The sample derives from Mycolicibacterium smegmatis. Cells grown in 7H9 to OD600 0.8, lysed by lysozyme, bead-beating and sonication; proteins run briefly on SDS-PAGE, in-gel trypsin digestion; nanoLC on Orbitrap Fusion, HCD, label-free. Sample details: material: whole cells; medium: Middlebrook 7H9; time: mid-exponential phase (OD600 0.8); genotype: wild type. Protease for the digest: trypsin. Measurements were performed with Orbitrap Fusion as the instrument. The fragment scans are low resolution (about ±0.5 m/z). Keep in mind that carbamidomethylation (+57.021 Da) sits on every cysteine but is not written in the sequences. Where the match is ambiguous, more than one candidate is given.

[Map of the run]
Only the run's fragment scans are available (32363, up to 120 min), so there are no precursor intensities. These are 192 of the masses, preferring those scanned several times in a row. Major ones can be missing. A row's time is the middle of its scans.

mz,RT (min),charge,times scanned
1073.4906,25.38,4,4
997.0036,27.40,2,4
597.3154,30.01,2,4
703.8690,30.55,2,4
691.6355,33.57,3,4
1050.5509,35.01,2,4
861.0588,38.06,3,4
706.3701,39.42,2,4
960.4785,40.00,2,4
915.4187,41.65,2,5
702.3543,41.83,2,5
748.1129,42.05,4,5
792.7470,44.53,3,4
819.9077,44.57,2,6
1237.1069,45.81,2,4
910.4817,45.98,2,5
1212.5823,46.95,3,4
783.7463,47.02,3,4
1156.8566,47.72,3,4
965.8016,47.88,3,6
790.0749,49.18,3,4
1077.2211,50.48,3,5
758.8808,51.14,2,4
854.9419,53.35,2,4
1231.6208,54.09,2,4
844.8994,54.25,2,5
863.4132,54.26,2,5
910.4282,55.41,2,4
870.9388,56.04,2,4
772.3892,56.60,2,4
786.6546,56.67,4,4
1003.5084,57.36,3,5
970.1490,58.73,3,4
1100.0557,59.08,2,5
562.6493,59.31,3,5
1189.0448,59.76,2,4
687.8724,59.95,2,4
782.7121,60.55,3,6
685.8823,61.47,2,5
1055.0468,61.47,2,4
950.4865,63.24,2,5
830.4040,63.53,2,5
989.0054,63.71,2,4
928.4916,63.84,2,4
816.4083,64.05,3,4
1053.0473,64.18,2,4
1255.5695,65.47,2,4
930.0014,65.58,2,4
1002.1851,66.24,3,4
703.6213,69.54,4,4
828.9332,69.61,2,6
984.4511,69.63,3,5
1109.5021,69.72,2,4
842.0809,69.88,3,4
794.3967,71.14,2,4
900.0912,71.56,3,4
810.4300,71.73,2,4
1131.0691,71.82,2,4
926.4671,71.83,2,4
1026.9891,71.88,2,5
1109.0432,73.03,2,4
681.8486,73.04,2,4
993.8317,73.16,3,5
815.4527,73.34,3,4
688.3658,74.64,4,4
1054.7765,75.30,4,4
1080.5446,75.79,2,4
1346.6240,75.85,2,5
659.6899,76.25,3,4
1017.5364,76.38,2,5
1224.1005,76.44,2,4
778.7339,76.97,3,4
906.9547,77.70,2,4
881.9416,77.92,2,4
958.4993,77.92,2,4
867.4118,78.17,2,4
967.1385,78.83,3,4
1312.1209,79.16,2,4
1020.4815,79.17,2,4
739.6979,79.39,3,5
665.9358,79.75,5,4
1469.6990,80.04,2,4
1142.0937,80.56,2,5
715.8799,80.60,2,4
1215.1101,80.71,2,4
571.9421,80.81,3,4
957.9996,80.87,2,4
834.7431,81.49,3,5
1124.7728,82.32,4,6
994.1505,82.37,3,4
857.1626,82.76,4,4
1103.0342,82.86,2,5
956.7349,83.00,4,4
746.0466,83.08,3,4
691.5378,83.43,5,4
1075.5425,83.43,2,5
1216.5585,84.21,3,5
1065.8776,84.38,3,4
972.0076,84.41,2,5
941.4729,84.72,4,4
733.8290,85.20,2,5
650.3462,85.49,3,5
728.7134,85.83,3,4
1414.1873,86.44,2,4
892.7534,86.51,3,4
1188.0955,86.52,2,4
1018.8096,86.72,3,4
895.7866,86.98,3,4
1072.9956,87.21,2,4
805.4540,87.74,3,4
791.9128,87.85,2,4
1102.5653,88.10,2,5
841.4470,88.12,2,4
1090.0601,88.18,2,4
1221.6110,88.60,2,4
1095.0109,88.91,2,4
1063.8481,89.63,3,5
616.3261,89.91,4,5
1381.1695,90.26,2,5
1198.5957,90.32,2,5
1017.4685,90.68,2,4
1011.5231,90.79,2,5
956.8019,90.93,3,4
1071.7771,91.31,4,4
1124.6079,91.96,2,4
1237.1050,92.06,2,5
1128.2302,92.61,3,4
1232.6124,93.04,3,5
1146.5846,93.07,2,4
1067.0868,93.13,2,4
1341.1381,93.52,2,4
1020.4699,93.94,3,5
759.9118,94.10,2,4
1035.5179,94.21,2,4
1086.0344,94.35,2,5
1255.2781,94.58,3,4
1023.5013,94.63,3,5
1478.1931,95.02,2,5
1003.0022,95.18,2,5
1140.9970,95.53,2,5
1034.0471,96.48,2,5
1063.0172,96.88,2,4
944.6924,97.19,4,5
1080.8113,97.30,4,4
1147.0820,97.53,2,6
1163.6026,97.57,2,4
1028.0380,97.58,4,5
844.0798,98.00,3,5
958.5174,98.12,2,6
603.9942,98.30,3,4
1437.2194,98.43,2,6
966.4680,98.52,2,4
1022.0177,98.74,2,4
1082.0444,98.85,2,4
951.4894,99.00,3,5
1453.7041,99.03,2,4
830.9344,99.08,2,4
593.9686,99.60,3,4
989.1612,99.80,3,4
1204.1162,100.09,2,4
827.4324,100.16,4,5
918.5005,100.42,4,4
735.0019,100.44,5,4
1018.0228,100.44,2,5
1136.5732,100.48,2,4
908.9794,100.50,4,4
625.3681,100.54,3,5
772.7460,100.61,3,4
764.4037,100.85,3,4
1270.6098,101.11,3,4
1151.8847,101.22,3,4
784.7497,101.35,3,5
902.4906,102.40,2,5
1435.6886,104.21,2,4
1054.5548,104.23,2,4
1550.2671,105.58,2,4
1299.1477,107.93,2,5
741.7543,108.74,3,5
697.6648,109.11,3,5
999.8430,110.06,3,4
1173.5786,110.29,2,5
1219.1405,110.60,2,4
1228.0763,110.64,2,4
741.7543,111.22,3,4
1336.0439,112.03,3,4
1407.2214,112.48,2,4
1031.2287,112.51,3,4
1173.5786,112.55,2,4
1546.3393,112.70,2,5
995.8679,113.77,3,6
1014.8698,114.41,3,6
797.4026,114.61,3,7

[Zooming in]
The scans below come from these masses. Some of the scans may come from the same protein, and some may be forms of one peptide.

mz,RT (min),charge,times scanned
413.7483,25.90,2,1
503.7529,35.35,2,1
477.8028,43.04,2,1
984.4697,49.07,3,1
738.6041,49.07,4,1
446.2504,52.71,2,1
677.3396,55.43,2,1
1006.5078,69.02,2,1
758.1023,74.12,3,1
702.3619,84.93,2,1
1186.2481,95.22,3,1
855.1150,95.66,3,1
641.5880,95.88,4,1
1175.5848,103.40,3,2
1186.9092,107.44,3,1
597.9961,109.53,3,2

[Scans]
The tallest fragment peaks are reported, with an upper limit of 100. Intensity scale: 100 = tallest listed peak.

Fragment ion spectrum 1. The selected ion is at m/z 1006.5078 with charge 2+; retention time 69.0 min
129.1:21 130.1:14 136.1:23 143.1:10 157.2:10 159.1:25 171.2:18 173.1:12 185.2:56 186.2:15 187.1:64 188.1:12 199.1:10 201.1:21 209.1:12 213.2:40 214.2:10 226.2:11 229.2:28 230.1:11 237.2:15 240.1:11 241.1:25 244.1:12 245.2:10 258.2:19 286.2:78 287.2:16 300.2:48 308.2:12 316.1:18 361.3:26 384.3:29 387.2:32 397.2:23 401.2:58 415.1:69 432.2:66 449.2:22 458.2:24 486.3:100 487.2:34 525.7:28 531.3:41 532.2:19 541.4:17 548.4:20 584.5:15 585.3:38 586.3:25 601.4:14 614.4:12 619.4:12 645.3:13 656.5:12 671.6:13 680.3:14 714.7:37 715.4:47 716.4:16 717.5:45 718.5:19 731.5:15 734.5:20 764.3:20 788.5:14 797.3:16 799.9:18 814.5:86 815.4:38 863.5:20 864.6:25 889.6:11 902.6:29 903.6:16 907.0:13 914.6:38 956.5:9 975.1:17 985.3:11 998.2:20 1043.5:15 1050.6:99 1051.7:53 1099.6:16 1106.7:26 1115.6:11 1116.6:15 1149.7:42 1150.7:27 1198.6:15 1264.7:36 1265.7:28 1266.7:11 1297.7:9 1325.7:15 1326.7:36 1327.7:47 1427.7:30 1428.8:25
Rank 1: DAVEAVYDVHVVNVTPER, near certain, 99%
Interpreted peaks:
* 136.1 = immonium Y
* 157.2 = y1-H2O
* 159.1 = a2
* 187.1 = b2
* 258.2 = a3
* 286.2 = b3
* 384.3 = y3-NH3
* 387.2 = a4
* 397.2 = b4-H2O
* 401.2 = y3
* 415.1 = b4
* 458.2 = a5
* 486.3 = b5
* 487.2 = b5 isotope
* 585.3 = b6
* 601.4 = y5
* 714.7 = y12++
* 715.4 = y6
* 716.4 = y6 isotope
* 814.5 = y7
* 815.4 = y7 isotope
* 863.5 = b8
* 1050.6 = y9
* 1051.7 = y9 isotope
* 1099.6 = b10
* 1149.7 = y10
* 1150.7 = y10 isotope
* 1198.6 = b11
* 1264.7 = y11
* 1265.7 = y11 isotope
* 1297.7 = b12
* 1427.7 = y12
* 1428.8 = y12 isotope

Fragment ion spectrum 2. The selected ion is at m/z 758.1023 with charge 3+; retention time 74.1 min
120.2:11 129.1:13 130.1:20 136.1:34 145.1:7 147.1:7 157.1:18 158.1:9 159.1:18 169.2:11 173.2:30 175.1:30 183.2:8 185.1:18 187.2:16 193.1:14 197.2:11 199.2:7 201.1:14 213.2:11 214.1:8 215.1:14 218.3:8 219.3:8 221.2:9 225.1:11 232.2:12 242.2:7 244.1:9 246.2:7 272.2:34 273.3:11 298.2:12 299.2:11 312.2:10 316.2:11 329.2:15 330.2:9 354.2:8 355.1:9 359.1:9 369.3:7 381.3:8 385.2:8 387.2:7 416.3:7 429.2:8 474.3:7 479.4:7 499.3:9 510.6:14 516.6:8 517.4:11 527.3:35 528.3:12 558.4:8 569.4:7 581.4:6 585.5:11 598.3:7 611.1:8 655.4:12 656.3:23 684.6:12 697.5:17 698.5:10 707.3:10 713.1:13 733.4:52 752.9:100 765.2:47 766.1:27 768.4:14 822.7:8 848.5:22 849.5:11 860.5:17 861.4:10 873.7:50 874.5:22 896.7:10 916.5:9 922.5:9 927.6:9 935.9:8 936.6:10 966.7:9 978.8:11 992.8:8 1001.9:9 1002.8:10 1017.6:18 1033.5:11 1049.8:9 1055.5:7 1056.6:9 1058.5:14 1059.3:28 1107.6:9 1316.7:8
Rank 1: RIAADIGYPVLVRPSYVLGGR, near certain, 99%
Interpreted peaks:
* 129.1 = a1
* 136.1 = immonium Y
* 145.1 = y3++
* 157.1 = y1-H2O
* 175.1 = y1
* 215.1 = y2-NH3
* 232.2 = y2
* 242.2 = a2
* 272.2 = y3-NH3
* 385.2 = y4-NH3
* 479.4 = b9++
* 499.3 = a5
* 527.3 = b5
* 528.3 = b5 isotope
* 585.5 = b11++
* 697.5 = b7
* 698.5 = b7 isotope
* 707.3 = y13++
* 713.1 = b13++
* 733.4 = y7-H2O
* 848.5 = y8
* 849.5 = y8 isotope
* 860.5 = b8
* 861.4 = b8 isotope
* 873.7 = y16++
* 966.7 = y18++
* 992.8 = b18++
* 1049.8 = b20++ or y20-H2O++
* 1056.6 = b10

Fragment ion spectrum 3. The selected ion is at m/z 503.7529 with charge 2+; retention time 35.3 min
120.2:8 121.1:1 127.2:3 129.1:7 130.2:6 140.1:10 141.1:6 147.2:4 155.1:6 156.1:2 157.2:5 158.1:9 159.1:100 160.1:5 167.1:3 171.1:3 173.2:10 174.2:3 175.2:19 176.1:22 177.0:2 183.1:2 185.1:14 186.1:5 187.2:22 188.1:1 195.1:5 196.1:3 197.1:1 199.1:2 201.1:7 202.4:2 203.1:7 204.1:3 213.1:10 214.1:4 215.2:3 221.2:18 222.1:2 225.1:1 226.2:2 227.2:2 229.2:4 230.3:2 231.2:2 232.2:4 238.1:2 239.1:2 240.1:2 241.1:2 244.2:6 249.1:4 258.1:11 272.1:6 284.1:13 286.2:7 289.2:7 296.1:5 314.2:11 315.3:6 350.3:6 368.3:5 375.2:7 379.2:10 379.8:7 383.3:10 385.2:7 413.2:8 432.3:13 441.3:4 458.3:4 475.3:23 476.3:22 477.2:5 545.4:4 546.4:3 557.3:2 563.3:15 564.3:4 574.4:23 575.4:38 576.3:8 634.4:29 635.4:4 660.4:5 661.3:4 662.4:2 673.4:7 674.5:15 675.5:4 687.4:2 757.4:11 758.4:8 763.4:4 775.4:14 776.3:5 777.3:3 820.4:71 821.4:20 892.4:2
Rank 1: SVGEAMSLGR, near certain, 99%
Interpreted peaks:
* 157.2 = y1-H2O
* 158.1 = y1-NH3
* 159.1 = a2
* 175.2 = y1
* 187.2 = b2
* 226.2 = b3-H2O
* 232.2 = y2
* 244.2 = b3
* 432.3 = y4
* 545.4 = y5-H2O
* 557.3 = b6-H2O
* 563.3 = y5
* 564.3 = y5 isotope
* 575.4 = b6
* 576.3 = b6 isotope
* 634.4 = y6
* 635.4 = y6 isotope
* 757.4 = b8-H2O
* 763.4 = y7
* 775.4 = b8
* 776.3 = b8 isotope
* 820.4 = y8
* 821.4 = y8 isotope

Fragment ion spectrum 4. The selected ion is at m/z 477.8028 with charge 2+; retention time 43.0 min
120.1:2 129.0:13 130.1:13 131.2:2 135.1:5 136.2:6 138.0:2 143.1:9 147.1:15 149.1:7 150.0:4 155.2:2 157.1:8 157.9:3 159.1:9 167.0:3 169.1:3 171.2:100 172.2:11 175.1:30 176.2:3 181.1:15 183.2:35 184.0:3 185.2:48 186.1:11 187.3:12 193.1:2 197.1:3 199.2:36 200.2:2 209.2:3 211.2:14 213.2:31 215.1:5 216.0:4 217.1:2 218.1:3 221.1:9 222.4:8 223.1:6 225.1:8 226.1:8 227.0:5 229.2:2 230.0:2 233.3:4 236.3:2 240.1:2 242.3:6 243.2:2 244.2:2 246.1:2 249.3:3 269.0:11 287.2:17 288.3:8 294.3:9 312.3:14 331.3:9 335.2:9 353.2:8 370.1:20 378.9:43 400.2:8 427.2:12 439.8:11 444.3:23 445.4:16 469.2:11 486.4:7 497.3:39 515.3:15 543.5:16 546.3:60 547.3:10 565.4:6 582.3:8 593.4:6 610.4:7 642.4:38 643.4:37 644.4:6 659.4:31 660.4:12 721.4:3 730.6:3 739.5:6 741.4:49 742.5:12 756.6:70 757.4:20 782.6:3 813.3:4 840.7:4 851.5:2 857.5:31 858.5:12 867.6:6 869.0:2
Rank 1: VVPLTNALK, near certain, 99%
Interpreted peaks:
* 129.0 = y1-H2O
* 147.1 = y1
* 171.2 = a2
* 181.1 = b2-H2O
* 199.2 = b2
* 242.3 = y2-H2O
* 331.3 = y3
* 378.9 = y7++
* 546.3 = y5
* 547.3 = y5 isotope
* 659.4 = y6
* 660.4 = y6 isotope
* 739.5 = y7-NH3
* 756.6 = y7
* 757.4 = y7 isotope

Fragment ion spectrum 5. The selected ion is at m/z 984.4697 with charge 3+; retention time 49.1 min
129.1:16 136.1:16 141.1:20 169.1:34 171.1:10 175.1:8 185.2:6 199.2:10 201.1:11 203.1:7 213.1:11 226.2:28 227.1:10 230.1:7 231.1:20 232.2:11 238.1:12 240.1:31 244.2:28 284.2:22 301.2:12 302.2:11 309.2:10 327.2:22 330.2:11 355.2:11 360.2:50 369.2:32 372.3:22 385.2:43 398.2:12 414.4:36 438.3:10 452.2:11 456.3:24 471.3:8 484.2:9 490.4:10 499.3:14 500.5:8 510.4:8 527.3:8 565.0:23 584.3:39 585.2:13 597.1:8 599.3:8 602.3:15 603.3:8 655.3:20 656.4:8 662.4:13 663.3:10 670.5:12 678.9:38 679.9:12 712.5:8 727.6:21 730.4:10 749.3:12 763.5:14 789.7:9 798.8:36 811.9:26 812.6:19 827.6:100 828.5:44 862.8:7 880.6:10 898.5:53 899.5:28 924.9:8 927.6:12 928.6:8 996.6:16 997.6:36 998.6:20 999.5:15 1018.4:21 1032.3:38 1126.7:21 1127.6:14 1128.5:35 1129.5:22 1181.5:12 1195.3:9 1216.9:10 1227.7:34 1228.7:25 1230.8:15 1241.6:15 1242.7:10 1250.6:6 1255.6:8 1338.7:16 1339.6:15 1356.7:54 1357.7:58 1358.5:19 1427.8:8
Rank 1: TPYHYSSYELDPAAETEVAPQTEKPK, near certain, 99%
Interpreted peaks:
* 129.1 = y1-H2O
* 136.1 = immonium Y
* 171.1 = a2
* 199.2 = b2
* 226.2 = y2-H2O
* 244.2 = y2
* 372.3 = y3
* 414.4 = y7++
* 499.3 = b4
* 565.0 = b9++
* 602.3 = y5
* 662.4 = b5
* 678.9 = b11++ or y12++
* 712.5 = y6-H2O
* 727.6 = b12++
* 730.4 = y6
* 749.3 = b6
* 798.8 = y15++ or b14++
* 827.6 = y7
* 828.5 = y7 isotope
* 862.8 = b15++
* 898.5 = y8
* 899.5 = y8 isotope
* 997.6 = y9
* 998.6 = y9 isotope
* 1126.7 = y10
* 1127.6 = y10 isotope
* 1128.5 = b9
* 1129.5 = b9 isotope
* 1227.7 = y11
* 1228.7 = y11 isotope
* 1241.6 = b10
* 1242.7 = b10 isotope
* 1338.7 = y12-H2O
* 1339.6 = y12-H2O isotope
* 1356.7 = b11 or y12
* 1427.8 = y13

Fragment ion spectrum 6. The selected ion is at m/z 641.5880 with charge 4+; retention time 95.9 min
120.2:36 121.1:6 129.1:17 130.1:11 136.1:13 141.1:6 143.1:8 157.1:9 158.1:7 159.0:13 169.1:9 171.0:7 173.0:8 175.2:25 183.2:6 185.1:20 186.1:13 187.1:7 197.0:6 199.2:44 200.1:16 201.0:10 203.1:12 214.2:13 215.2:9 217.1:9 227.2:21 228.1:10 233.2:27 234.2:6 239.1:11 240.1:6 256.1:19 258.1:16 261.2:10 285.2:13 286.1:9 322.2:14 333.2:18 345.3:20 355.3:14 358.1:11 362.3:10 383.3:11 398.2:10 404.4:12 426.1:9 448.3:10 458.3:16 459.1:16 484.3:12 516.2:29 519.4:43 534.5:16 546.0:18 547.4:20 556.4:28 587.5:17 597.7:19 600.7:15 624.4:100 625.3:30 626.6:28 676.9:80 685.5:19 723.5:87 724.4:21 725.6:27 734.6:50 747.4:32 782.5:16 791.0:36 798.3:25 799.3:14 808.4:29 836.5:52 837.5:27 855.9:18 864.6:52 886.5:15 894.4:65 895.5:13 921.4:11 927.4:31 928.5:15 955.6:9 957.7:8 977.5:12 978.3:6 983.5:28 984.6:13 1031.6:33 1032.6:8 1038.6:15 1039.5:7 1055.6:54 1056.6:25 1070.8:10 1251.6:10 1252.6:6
Rank 1: VRPGVDVLFLDTGYHFAETIGTR, near certain, 99%
Interpreted peaks:
* 120.2 = immonium F
* 136.1 = immonium Y
* 157.1 = y1-H2O
* 175.2 = y1
* 239.1 = b2-NH3
* 256.1 = b2
* 333.2 = y3
* 362.3 = b7++
* 516.2 = y9++
* 547.4 = y5
* 624.4 = b6
* 625.3 = b6 isotope
* 626.6 = y11++
* 676.9 = y12++
* 685.5 = b13++
* 723.5 = b7
* 724.4 = b7 isotope
* 734.6 = y13++
* 747.4 = y7
* 791.0 = y14++
* 836.5 = b8
* 837.5 = b8 isotope
* 864.6 = y15++
* 894.4 = y8
* 895.5 = y8 isotope
* 983.5 = b9
* 984.6 = b9 isotope
* 1031.6 = y9
* 1032.6 = y9 isotope
* 1251.6 = y11
* 1252.6 = y11 isotope

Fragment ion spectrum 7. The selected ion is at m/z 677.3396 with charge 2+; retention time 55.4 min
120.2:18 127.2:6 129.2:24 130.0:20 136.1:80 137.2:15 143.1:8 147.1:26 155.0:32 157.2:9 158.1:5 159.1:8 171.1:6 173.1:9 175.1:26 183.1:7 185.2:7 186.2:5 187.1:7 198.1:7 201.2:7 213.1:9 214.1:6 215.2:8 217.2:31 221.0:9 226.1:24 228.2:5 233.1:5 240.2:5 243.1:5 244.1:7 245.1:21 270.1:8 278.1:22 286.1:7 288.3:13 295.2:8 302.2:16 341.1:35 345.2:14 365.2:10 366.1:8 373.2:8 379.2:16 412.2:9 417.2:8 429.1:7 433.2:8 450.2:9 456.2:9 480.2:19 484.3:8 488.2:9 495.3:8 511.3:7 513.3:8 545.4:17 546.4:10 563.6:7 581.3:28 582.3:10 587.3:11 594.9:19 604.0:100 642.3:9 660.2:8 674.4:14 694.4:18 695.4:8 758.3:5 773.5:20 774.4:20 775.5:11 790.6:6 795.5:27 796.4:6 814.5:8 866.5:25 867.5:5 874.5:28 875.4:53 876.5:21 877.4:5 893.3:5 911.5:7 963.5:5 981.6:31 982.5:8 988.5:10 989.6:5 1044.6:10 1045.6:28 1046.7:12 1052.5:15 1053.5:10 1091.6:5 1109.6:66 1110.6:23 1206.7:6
Rank 1: FPGADATLTTTMK, near certain, 99%
Interpreted peaks:
* 129.2 = y1-H2O
* 147.1 = y1
* 217.2 = a2
* 228.2 = b2-NH3
* 245.1 = b2
* 278.1 = y2
* 302.2 = b3
* 345.2 = a4
* 373.2 = b4
* 379.2 = y3
* 480.2 = y4
* 488.2 = b5
* 581.3 = y5
* 582.3 = y5 isotope
* 604.0 = y12++
* 642.3 = b7-H2O
* 660.2 = b7
* 694.4 = y6
* 695.4 = y6 isotope
* 773.5 = b8
* 795.5 = y7
* 796.4 = y7 isotope
* 866.5 = y8
* 867.5 = y8 isotope
* 874.5 = b9
* 963.5 = y9-H2O
* 981.6 = y9
* 982.5 = y9 isotope
* 1052.5 = y10
* 1053.5 = y10 isotope
* 1091.6 = y11-H2O
* 1109.6 = y11
* 1110.6 = y11 isotope
* 1206.7 = y12

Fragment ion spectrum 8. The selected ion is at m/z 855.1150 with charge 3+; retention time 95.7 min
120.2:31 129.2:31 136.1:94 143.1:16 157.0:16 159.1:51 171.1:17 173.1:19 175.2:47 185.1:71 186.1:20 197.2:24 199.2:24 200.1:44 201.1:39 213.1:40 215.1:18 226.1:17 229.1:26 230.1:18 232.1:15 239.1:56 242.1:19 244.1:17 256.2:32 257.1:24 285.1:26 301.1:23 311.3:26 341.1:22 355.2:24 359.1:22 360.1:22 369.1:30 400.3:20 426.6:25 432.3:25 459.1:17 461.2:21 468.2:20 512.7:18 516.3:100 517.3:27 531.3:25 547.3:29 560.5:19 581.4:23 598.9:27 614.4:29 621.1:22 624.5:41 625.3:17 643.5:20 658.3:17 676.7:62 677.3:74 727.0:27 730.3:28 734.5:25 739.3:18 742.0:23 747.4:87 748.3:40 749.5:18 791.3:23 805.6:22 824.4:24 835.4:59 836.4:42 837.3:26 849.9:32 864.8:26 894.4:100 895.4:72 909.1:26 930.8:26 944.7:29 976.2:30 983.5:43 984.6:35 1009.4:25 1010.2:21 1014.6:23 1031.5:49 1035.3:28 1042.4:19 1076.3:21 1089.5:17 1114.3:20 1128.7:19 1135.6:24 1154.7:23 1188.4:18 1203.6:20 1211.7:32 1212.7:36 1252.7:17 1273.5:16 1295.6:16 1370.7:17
Same neutral mass as scan 6, at another charge and at about the same time. Recurring here: that scan's b9, y1, y5, y7, y8, y9, y9++ and y13++.
Rank 1: VRPGVDVLFLDTGYHFAETIGTR, near certain, 99%
Interpreted peaks:
* 120.2 = immonium F
* 136.1 = immonium Y
* 175.2 = y1
* 239.1 = b2-NH3
* 256.2 = b2
* 516.3 = y9++
* 547.3 = y5
* 624.5 = b6
* 625.3 = b6 isotope
* 676.7 = y12++ or b13-H2O++
* 730.3 = y7-NH3
* 734.5 = y13++
* 747.4 = y7
* 748.3 = y7 isotope
* 835.4 = b15++
* 894.4 = y8
* 895.4 = y8 isotope
* 909.1 = b16++
* 944.7 = b17++
* 983.5 = b9
* 1031.5 = y9
* 1135.6 = b21-H2O++
* 1154.7 = y21++
* 1211.7 = b11

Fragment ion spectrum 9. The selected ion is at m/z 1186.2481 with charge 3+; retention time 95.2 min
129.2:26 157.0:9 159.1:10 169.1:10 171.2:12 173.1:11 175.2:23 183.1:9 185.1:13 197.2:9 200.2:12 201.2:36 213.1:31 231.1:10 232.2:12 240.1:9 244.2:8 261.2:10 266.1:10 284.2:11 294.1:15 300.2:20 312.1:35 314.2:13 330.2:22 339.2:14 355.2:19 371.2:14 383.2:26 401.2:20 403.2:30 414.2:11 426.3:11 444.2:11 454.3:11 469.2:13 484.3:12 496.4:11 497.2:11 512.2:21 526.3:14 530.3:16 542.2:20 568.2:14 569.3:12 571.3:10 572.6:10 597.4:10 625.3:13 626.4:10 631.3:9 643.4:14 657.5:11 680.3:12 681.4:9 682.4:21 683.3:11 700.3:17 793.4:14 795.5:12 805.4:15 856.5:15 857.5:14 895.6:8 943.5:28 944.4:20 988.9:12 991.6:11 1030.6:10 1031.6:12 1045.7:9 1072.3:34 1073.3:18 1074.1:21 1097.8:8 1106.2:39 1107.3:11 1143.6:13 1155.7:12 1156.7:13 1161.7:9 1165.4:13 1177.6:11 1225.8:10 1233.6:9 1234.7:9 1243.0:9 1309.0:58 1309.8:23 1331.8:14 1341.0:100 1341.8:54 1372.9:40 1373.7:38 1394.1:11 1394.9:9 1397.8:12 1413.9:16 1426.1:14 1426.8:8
Rank 1: ETVAELGLPVVVRPSFTM(+15.99)GGLGSGM(+15.99)AYSAEDVER, very likely, 90%
Interpreted peaks:
* 175.2 = y1
* 201.2 = b4++
* 213.1 = b2-H2O
* 231.1 = b2
* 312.1 = b3-H2O
* 330.2 = b3
* 383.2 = b4-H2O
* 401.2 = b4
* 403.2 = y3
* 512.2 = b5-H2O
* 530.3 = b5
* 625.3 = b6-H2O
* 643.4 = b6
* 682.4 = b13++ or b7-H2O
* 700.3 = b7 or y6-H2O
* 795.5 = b8-H2O
* 805.4 = y7
* 991.6 = b10-H2O or b19-H2O++
* 1097.8 = y21++
* 1372.9 = y26++

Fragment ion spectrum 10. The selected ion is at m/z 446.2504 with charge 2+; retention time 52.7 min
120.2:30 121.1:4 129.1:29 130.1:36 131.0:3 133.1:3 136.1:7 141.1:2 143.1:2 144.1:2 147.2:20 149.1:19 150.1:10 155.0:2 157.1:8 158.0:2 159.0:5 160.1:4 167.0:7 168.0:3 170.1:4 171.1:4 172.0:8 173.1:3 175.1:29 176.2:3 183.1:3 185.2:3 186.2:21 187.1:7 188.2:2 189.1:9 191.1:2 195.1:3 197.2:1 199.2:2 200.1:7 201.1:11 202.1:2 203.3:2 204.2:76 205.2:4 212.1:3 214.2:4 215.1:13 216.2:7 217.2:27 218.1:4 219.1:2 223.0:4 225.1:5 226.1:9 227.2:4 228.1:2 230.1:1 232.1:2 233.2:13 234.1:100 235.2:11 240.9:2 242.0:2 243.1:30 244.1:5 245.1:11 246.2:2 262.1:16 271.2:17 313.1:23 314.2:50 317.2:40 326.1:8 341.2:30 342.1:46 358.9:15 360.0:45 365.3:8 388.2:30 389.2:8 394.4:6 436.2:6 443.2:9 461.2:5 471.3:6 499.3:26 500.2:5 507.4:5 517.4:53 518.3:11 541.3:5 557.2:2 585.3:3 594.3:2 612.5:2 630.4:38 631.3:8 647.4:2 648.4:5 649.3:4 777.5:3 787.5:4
Rank 1: NFIEALGK, near certain, 99%
Interpreted peaks:
* 120.2 = immonium F
* 129.1 = y1-H2O
* 130.1 = y1-NH3
* 147.2 = y1
* 186.2 = y2-H2O
* 204.2 = y2
* 234.1 = a2
* 245.1 = b2-NH3
* 262.1 = b2
* 317.2 = y3
* 388.2 = y4
* 499.3 = y5-H2O
* 500.2 = y5-H2O isotope
* 517.4 = y5
* 518.3 = y5 isotope
* 630.4 = y6
* 631.3 = y6 isotope
* 777.5 = y7

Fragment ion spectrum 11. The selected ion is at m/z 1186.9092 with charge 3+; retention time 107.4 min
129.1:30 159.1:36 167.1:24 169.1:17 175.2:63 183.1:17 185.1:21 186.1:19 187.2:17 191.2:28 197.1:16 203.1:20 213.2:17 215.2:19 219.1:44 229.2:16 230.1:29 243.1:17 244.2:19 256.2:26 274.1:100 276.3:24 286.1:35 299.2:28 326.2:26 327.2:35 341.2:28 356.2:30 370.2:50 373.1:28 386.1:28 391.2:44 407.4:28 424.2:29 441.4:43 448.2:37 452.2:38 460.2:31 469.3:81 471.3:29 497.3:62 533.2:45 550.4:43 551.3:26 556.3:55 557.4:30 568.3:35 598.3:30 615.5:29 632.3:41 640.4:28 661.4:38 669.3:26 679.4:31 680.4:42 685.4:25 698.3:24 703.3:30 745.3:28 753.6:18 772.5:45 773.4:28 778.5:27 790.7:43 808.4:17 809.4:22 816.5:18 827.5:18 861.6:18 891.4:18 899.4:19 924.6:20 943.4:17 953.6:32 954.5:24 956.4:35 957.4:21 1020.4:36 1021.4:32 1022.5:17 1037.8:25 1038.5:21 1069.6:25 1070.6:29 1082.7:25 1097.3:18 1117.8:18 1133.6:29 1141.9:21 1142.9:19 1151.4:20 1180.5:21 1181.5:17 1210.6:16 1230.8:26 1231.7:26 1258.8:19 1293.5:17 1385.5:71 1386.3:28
Rank 1: M(+15.99)AGDGLAASPSANVLIEESIYGWKEYELELMR, near certain, 99%
Interpreted peaks:
* 159.1 = immonium W
* 175.2 = y1
* 191.2 = a2
* 219.1 = b2
* 276.3 = b3
* 373.1 = b4-H2O
* 391.2 = b4
* 448.2 = b5
* 632.3 = b7
* 661.4 = y5
* 685.4 = b8-H2O
* 703.3 = b8
* 772.5 = y6-H2O or b9-H2O
* 953.6 = y7
* 954.5 = y7 isotope
* 956.4 = b11-H2O
* 957.4 = b11-H2O isotope
* 1038.5 = y16++
* 1151.4 = y18++
* 1210.6 = y9
* 1293.5 = y21++
* 1385.5 = y23++ or b26++

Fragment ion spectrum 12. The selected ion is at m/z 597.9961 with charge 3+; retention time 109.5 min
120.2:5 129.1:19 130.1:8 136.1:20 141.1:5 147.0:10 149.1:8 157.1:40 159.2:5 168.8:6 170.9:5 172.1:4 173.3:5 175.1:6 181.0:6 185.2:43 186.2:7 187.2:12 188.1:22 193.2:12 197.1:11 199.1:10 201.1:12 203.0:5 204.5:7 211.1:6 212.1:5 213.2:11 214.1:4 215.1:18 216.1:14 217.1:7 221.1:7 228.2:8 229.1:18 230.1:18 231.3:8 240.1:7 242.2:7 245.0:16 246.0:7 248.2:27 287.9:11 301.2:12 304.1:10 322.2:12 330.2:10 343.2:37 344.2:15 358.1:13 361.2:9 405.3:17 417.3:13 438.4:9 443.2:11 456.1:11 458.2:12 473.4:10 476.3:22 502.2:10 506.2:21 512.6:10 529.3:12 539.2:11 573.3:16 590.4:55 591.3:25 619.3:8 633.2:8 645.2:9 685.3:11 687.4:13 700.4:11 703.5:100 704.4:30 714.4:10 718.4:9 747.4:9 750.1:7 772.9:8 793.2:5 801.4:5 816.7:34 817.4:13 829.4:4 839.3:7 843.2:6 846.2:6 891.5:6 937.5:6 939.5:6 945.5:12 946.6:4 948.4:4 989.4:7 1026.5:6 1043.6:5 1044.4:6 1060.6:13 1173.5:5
Rank 1: LAIGYTLDEILNDITK, near certain, 99%
Interpreted peaks:
* 129.1 = y1-H2O
* 136.1 = immonium Y
* 157.1 = a2
* 185.2 = b2
* 248.2 = y2
* 343.2 = y3-H2O
* 361.2 = y3
* 473.4 = y8++
* 476.3 = y4
* 573.3 = y5-NH3
* 590.4 = y5
* 591.3 = y5 isotope
* 619.3 = b6
* 703.5 = y6
* 704.4 = y6 isotope
* 816.7 = y7
* 945.5 = y8
* 946.6 = y8 isotope
* 1043.6 = y9-NH3
* 1060.6 = y9
* 1173.5 = y10

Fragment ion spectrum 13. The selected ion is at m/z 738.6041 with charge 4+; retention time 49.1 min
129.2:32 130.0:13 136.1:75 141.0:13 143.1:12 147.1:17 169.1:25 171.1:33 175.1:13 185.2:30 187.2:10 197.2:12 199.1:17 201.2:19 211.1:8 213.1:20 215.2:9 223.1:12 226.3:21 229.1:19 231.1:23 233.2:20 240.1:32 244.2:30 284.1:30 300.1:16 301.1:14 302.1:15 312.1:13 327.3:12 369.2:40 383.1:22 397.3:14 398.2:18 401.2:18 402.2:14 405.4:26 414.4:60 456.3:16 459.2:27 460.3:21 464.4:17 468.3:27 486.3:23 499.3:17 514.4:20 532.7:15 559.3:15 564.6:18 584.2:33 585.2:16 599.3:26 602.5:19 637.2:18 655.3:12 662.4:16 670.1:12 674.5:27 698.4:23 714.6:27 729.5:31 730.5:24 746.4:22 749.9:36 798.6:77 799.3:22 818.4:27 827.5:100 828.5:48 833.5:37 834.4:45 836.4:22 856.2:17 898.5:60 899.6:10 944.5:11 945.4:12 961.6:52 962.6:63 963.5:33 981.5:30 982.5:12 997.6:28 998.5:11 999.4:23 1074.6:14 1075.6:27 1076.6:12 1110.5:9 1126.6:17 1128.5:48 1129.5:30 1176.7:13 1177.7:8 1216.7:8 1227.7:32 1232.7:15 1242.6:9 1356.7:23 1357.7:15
Same neutral mass as scan 5, in a different charge state and at about the same time. The peaks in common include that scan's y5, y6, y7, y7++, y8, y9, y10 and y11.
Rank 1: TPYHYSSYELDPAAETEVAPQTEKPK, near certain, 99%
Interpreted peaks:
* 129.2 = y1-H2O
* 136.1 = immonium Y
* 147.1 = y1
* 171.1 = a2
* 199.1 = b2
* 244.2 = y2
* 414.4 = y7++
* 499.3 = b4 or y9++
* 602.5 = y5
* 662.4 = b5
* 714.6 = y13++
* 730.5 = y6
* 749.9 = y14++
* 798.6 = y15++ or b14++
* 818.4 = b7-H2O
* 827.5 = y7
* 828.5 = y7 isotope
* 836.4 = b7
* 856.2 = y16++
* 898.5 = y8
* 899.6 = y8 isotope
* 981.5 = b8-H2O
* 982.5 = b8-H2O isotope
* 997.6 = y9
* 998.5 = y9 isotope
* 999.4 = b8
* 1126.6 = y10
* 1128.5 = b9
* 1129.5 = b9 isotope
* 1227.7 = y11
* 1356.7 = b11 or y12

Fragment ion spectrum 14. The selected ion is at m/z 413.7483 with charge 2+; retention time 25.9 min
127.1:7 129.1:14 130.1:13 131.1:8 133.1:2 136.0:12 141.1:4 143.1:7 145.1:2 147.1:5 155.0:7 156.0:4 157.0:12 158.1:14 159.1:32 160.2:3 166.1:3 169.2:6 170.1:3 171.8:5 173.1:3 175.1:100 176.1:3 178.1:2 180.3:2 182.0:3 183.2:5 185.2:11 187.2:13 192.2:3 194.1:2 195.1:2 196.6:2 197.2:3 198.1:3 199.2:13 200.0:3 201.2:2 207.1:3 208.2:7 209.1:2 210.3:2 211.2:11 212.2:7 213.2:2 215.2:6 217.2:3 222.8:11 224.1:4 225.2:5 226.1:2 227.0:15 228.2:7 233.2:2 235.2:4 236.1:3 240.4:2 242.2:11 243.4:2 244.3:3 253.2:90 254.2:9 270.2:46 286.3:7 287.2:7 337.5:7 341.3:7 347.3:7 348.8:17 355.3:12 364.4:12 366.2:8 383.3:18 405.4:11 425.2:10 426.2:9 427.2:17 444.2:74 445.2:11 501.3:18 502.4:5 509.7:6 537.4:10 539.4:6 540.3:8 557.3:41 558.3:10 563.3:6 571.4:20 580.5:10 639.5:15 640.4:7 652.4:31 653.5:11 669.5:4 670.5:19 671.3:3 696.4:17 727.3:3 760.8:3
Rank 1: LRIPGDR, very likely, 95%
Interpreted peaks:
* 157.0 = y1-H2O
* 158.1 = y1-NH3
* 175.1 = y1
* 222.8 = y4++
* 242.2 = a2
* 253.2 = b2-NH3
* 270.2 = b2
* 355.3 = a3
* 366.2 = b3-NH3
* 383.3 = b3
* 427.2 = y4-NH3
* 444.2 = y4
* 445.2 = y4 isotope
* 537.4 = b5
* 540.3 = y5-NH3
* 557.3 = y5
* 558.3 = y5 isotope
* 652.4 = b6
* 653.5 = b6 isotope

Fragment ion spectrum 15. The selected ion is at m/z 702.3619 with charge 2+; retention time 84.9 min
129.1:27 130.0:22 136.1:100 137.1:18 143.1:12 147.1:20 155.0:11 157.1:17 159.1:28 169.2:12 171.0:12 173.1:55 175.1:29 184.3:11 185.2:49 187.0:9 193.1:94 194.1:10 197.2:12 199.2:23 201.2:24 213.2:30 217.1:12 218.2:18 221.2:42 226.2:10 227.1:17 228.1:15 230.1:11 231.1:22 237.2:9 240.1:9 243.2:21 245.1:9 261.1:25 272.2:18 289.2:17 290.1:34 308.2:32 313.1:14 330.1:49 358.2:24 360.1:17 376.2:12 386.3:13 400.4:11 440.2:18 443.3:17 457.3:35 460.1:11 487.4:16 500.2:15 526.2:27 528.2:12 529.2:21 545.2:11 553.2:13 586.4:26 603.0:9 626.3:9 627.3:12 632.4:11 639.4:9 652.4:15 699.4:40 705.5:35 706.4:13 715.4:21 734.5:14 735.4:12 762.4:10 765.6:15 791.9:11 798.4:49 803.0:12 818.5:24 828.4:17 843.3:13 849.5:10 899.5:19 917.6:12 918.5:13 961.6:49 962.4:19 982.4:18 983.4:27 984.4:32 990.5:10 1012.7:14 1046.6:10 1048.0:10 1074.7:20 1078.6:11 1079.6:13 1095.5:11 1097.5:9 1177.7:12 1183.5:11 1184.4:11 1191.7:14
Rank 1: DDVLYVLEANPR, near certain, 99%
Interpreted peaks:
* 136.1 = immonium Y
* 157.1 = y1-H2O
* 175.1 = y1
* 213.2 = b2-H2O
* 231.1 = b2
* 272.2 = y2
* 330.1 = b3
* 386.3 = y3
* 440.2 = y4-NH3
* 443.3 = b4
* 457.3 = y4
* 586.4 = y5
* 699.4 = y6
* 705.5 = b6
* 706.4 = b6 isotope
* 798.4 = y7
* 818.5 = b7
* 961.6 = y8
* 962.4 = y8 isotope
* 1074.7 = y9

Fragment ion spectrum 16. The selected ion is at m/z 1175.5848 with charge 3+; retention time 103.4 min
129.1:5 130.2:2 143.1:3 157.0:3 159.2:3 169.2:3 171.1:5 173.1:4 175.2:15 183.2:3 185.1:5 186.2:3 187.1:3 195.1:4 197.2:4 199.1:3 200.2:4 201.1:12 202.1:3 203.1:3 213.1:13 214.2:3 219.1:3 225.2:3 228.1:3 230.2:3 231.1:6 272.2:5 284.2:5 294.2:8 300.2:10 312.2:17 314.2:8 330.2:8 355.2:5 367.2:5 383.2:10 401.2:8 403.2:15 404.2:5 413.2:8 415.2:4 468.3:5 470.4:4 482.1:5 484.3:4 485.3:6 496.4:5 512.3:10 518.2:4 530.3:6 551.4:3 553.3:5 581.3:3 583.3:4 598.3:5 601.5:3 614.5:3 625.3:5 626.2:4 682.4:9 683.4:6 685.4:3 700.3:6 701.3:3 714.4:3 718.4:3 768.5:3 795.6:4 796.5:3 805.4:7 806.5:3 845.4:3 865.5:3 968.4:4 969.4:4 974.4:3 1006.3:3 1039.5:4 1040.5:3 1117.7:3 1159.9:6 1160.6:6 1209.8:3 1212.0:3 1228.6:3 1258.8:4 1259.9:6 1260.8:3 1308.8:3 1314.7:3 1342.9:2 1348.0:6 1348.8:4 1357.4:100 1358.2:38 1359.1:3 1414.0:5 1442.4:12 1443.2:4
Against scan 9, this peptide measures about 31.99 Da lighter. Recurring here: that scan's b2, b3, b4, b4++, b5, y1, y3 and y7.
Rank 1: ETVAELGLPVVVRPSFTMGGLGSGMAYSAEDVER, near certain, 99%
Interpreted peaks:
* 175.2 = y1
* 201.1 = b4++
* 203.1 = a2
* 213.1 = b2-H2O
* 231.1 = b2
* 312.2 = b3-H2O
* 330.2 = b3
* 383.2 = b4-H2O
* 401.2 = b4
* 403.2 = y3
* 404.2 = y3 isotope
* 512.3 = b5-H2O
* 518.2 = y4
* 530.3 = b5
* 682.4 = b13++ or b7-H2O
* 718.4 = y6
* 805.4 = y7
* 806.5 = y7 isotope
* 865.5 = y17++
* 968.4 = y8
* 1039.5 = y9
* 1040.5 = y9 isotope
* 1314.7 = y12

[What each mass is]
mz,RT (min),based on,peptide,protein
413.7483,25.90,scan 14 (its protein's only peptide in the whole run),LRIPGDR,Metallo-beta-lactamase-like protein (I7FMK6) (rests on one peptide)
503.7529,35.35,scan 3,SVGEAMSLGR,carB
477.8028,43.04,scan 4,VVPLTNALK,cysH
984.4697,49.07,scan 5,TPYHYSSYELDPAAETEVAPQTEKPK,carB
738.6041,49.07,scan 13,TPYHYSSYELDPAAETEVAPQTEKPK,carB
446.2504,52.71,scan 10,NFIEALGK,carB
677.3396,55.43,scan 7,FPGADATLTTTMK,carB
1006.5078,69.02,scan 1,DAVEAVYDVHVVNVTPER,cysH
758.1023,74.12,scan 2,RIAADIGYPVLVRPSYVLGGR,carB
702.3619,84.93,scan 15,DDVLYVLEANPR,carB
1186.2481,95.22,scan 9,ETVAELGLPVVVRPSFTM(+15.99)GGLGSGM(+15.99)AYSAEDVER,carB
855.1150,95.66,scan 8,VRPGVDVLFLDTGYHFAETIGTR,cysH
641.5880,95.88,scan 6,VRPGVDVLFLDTGYHFAETIGTR,cysH
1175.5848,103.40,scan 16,ETVAELGLPVVVRPSFTMGGLGSGMAYSAEDVER,carB
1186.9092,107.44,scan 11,M(+15.99)AGDGLAASPSANVLIEESIYGWKEYELELMR,carB
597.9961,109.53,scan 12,LAIGYTLDEILNDITK,carB

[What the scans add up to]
- Scans 1, 4, 6 and 8: 3 peptides of Adenosine 5'-phosphosulfate reductase (cysH, A0R0W2). These scans cover residues 61-101 and 128-136 of its 236 residues.
- Scans 2, 3, 5, 7, 9, 10, 11, 12, 13, 15 and 16: 9 peptides of Carbamoyl phosphate synthase large chain (carB, A0QWS5). These scans cover residues 162-227, 331-346, 371-401, 542-567, 717-737 and 848-859 of its 1115 residues.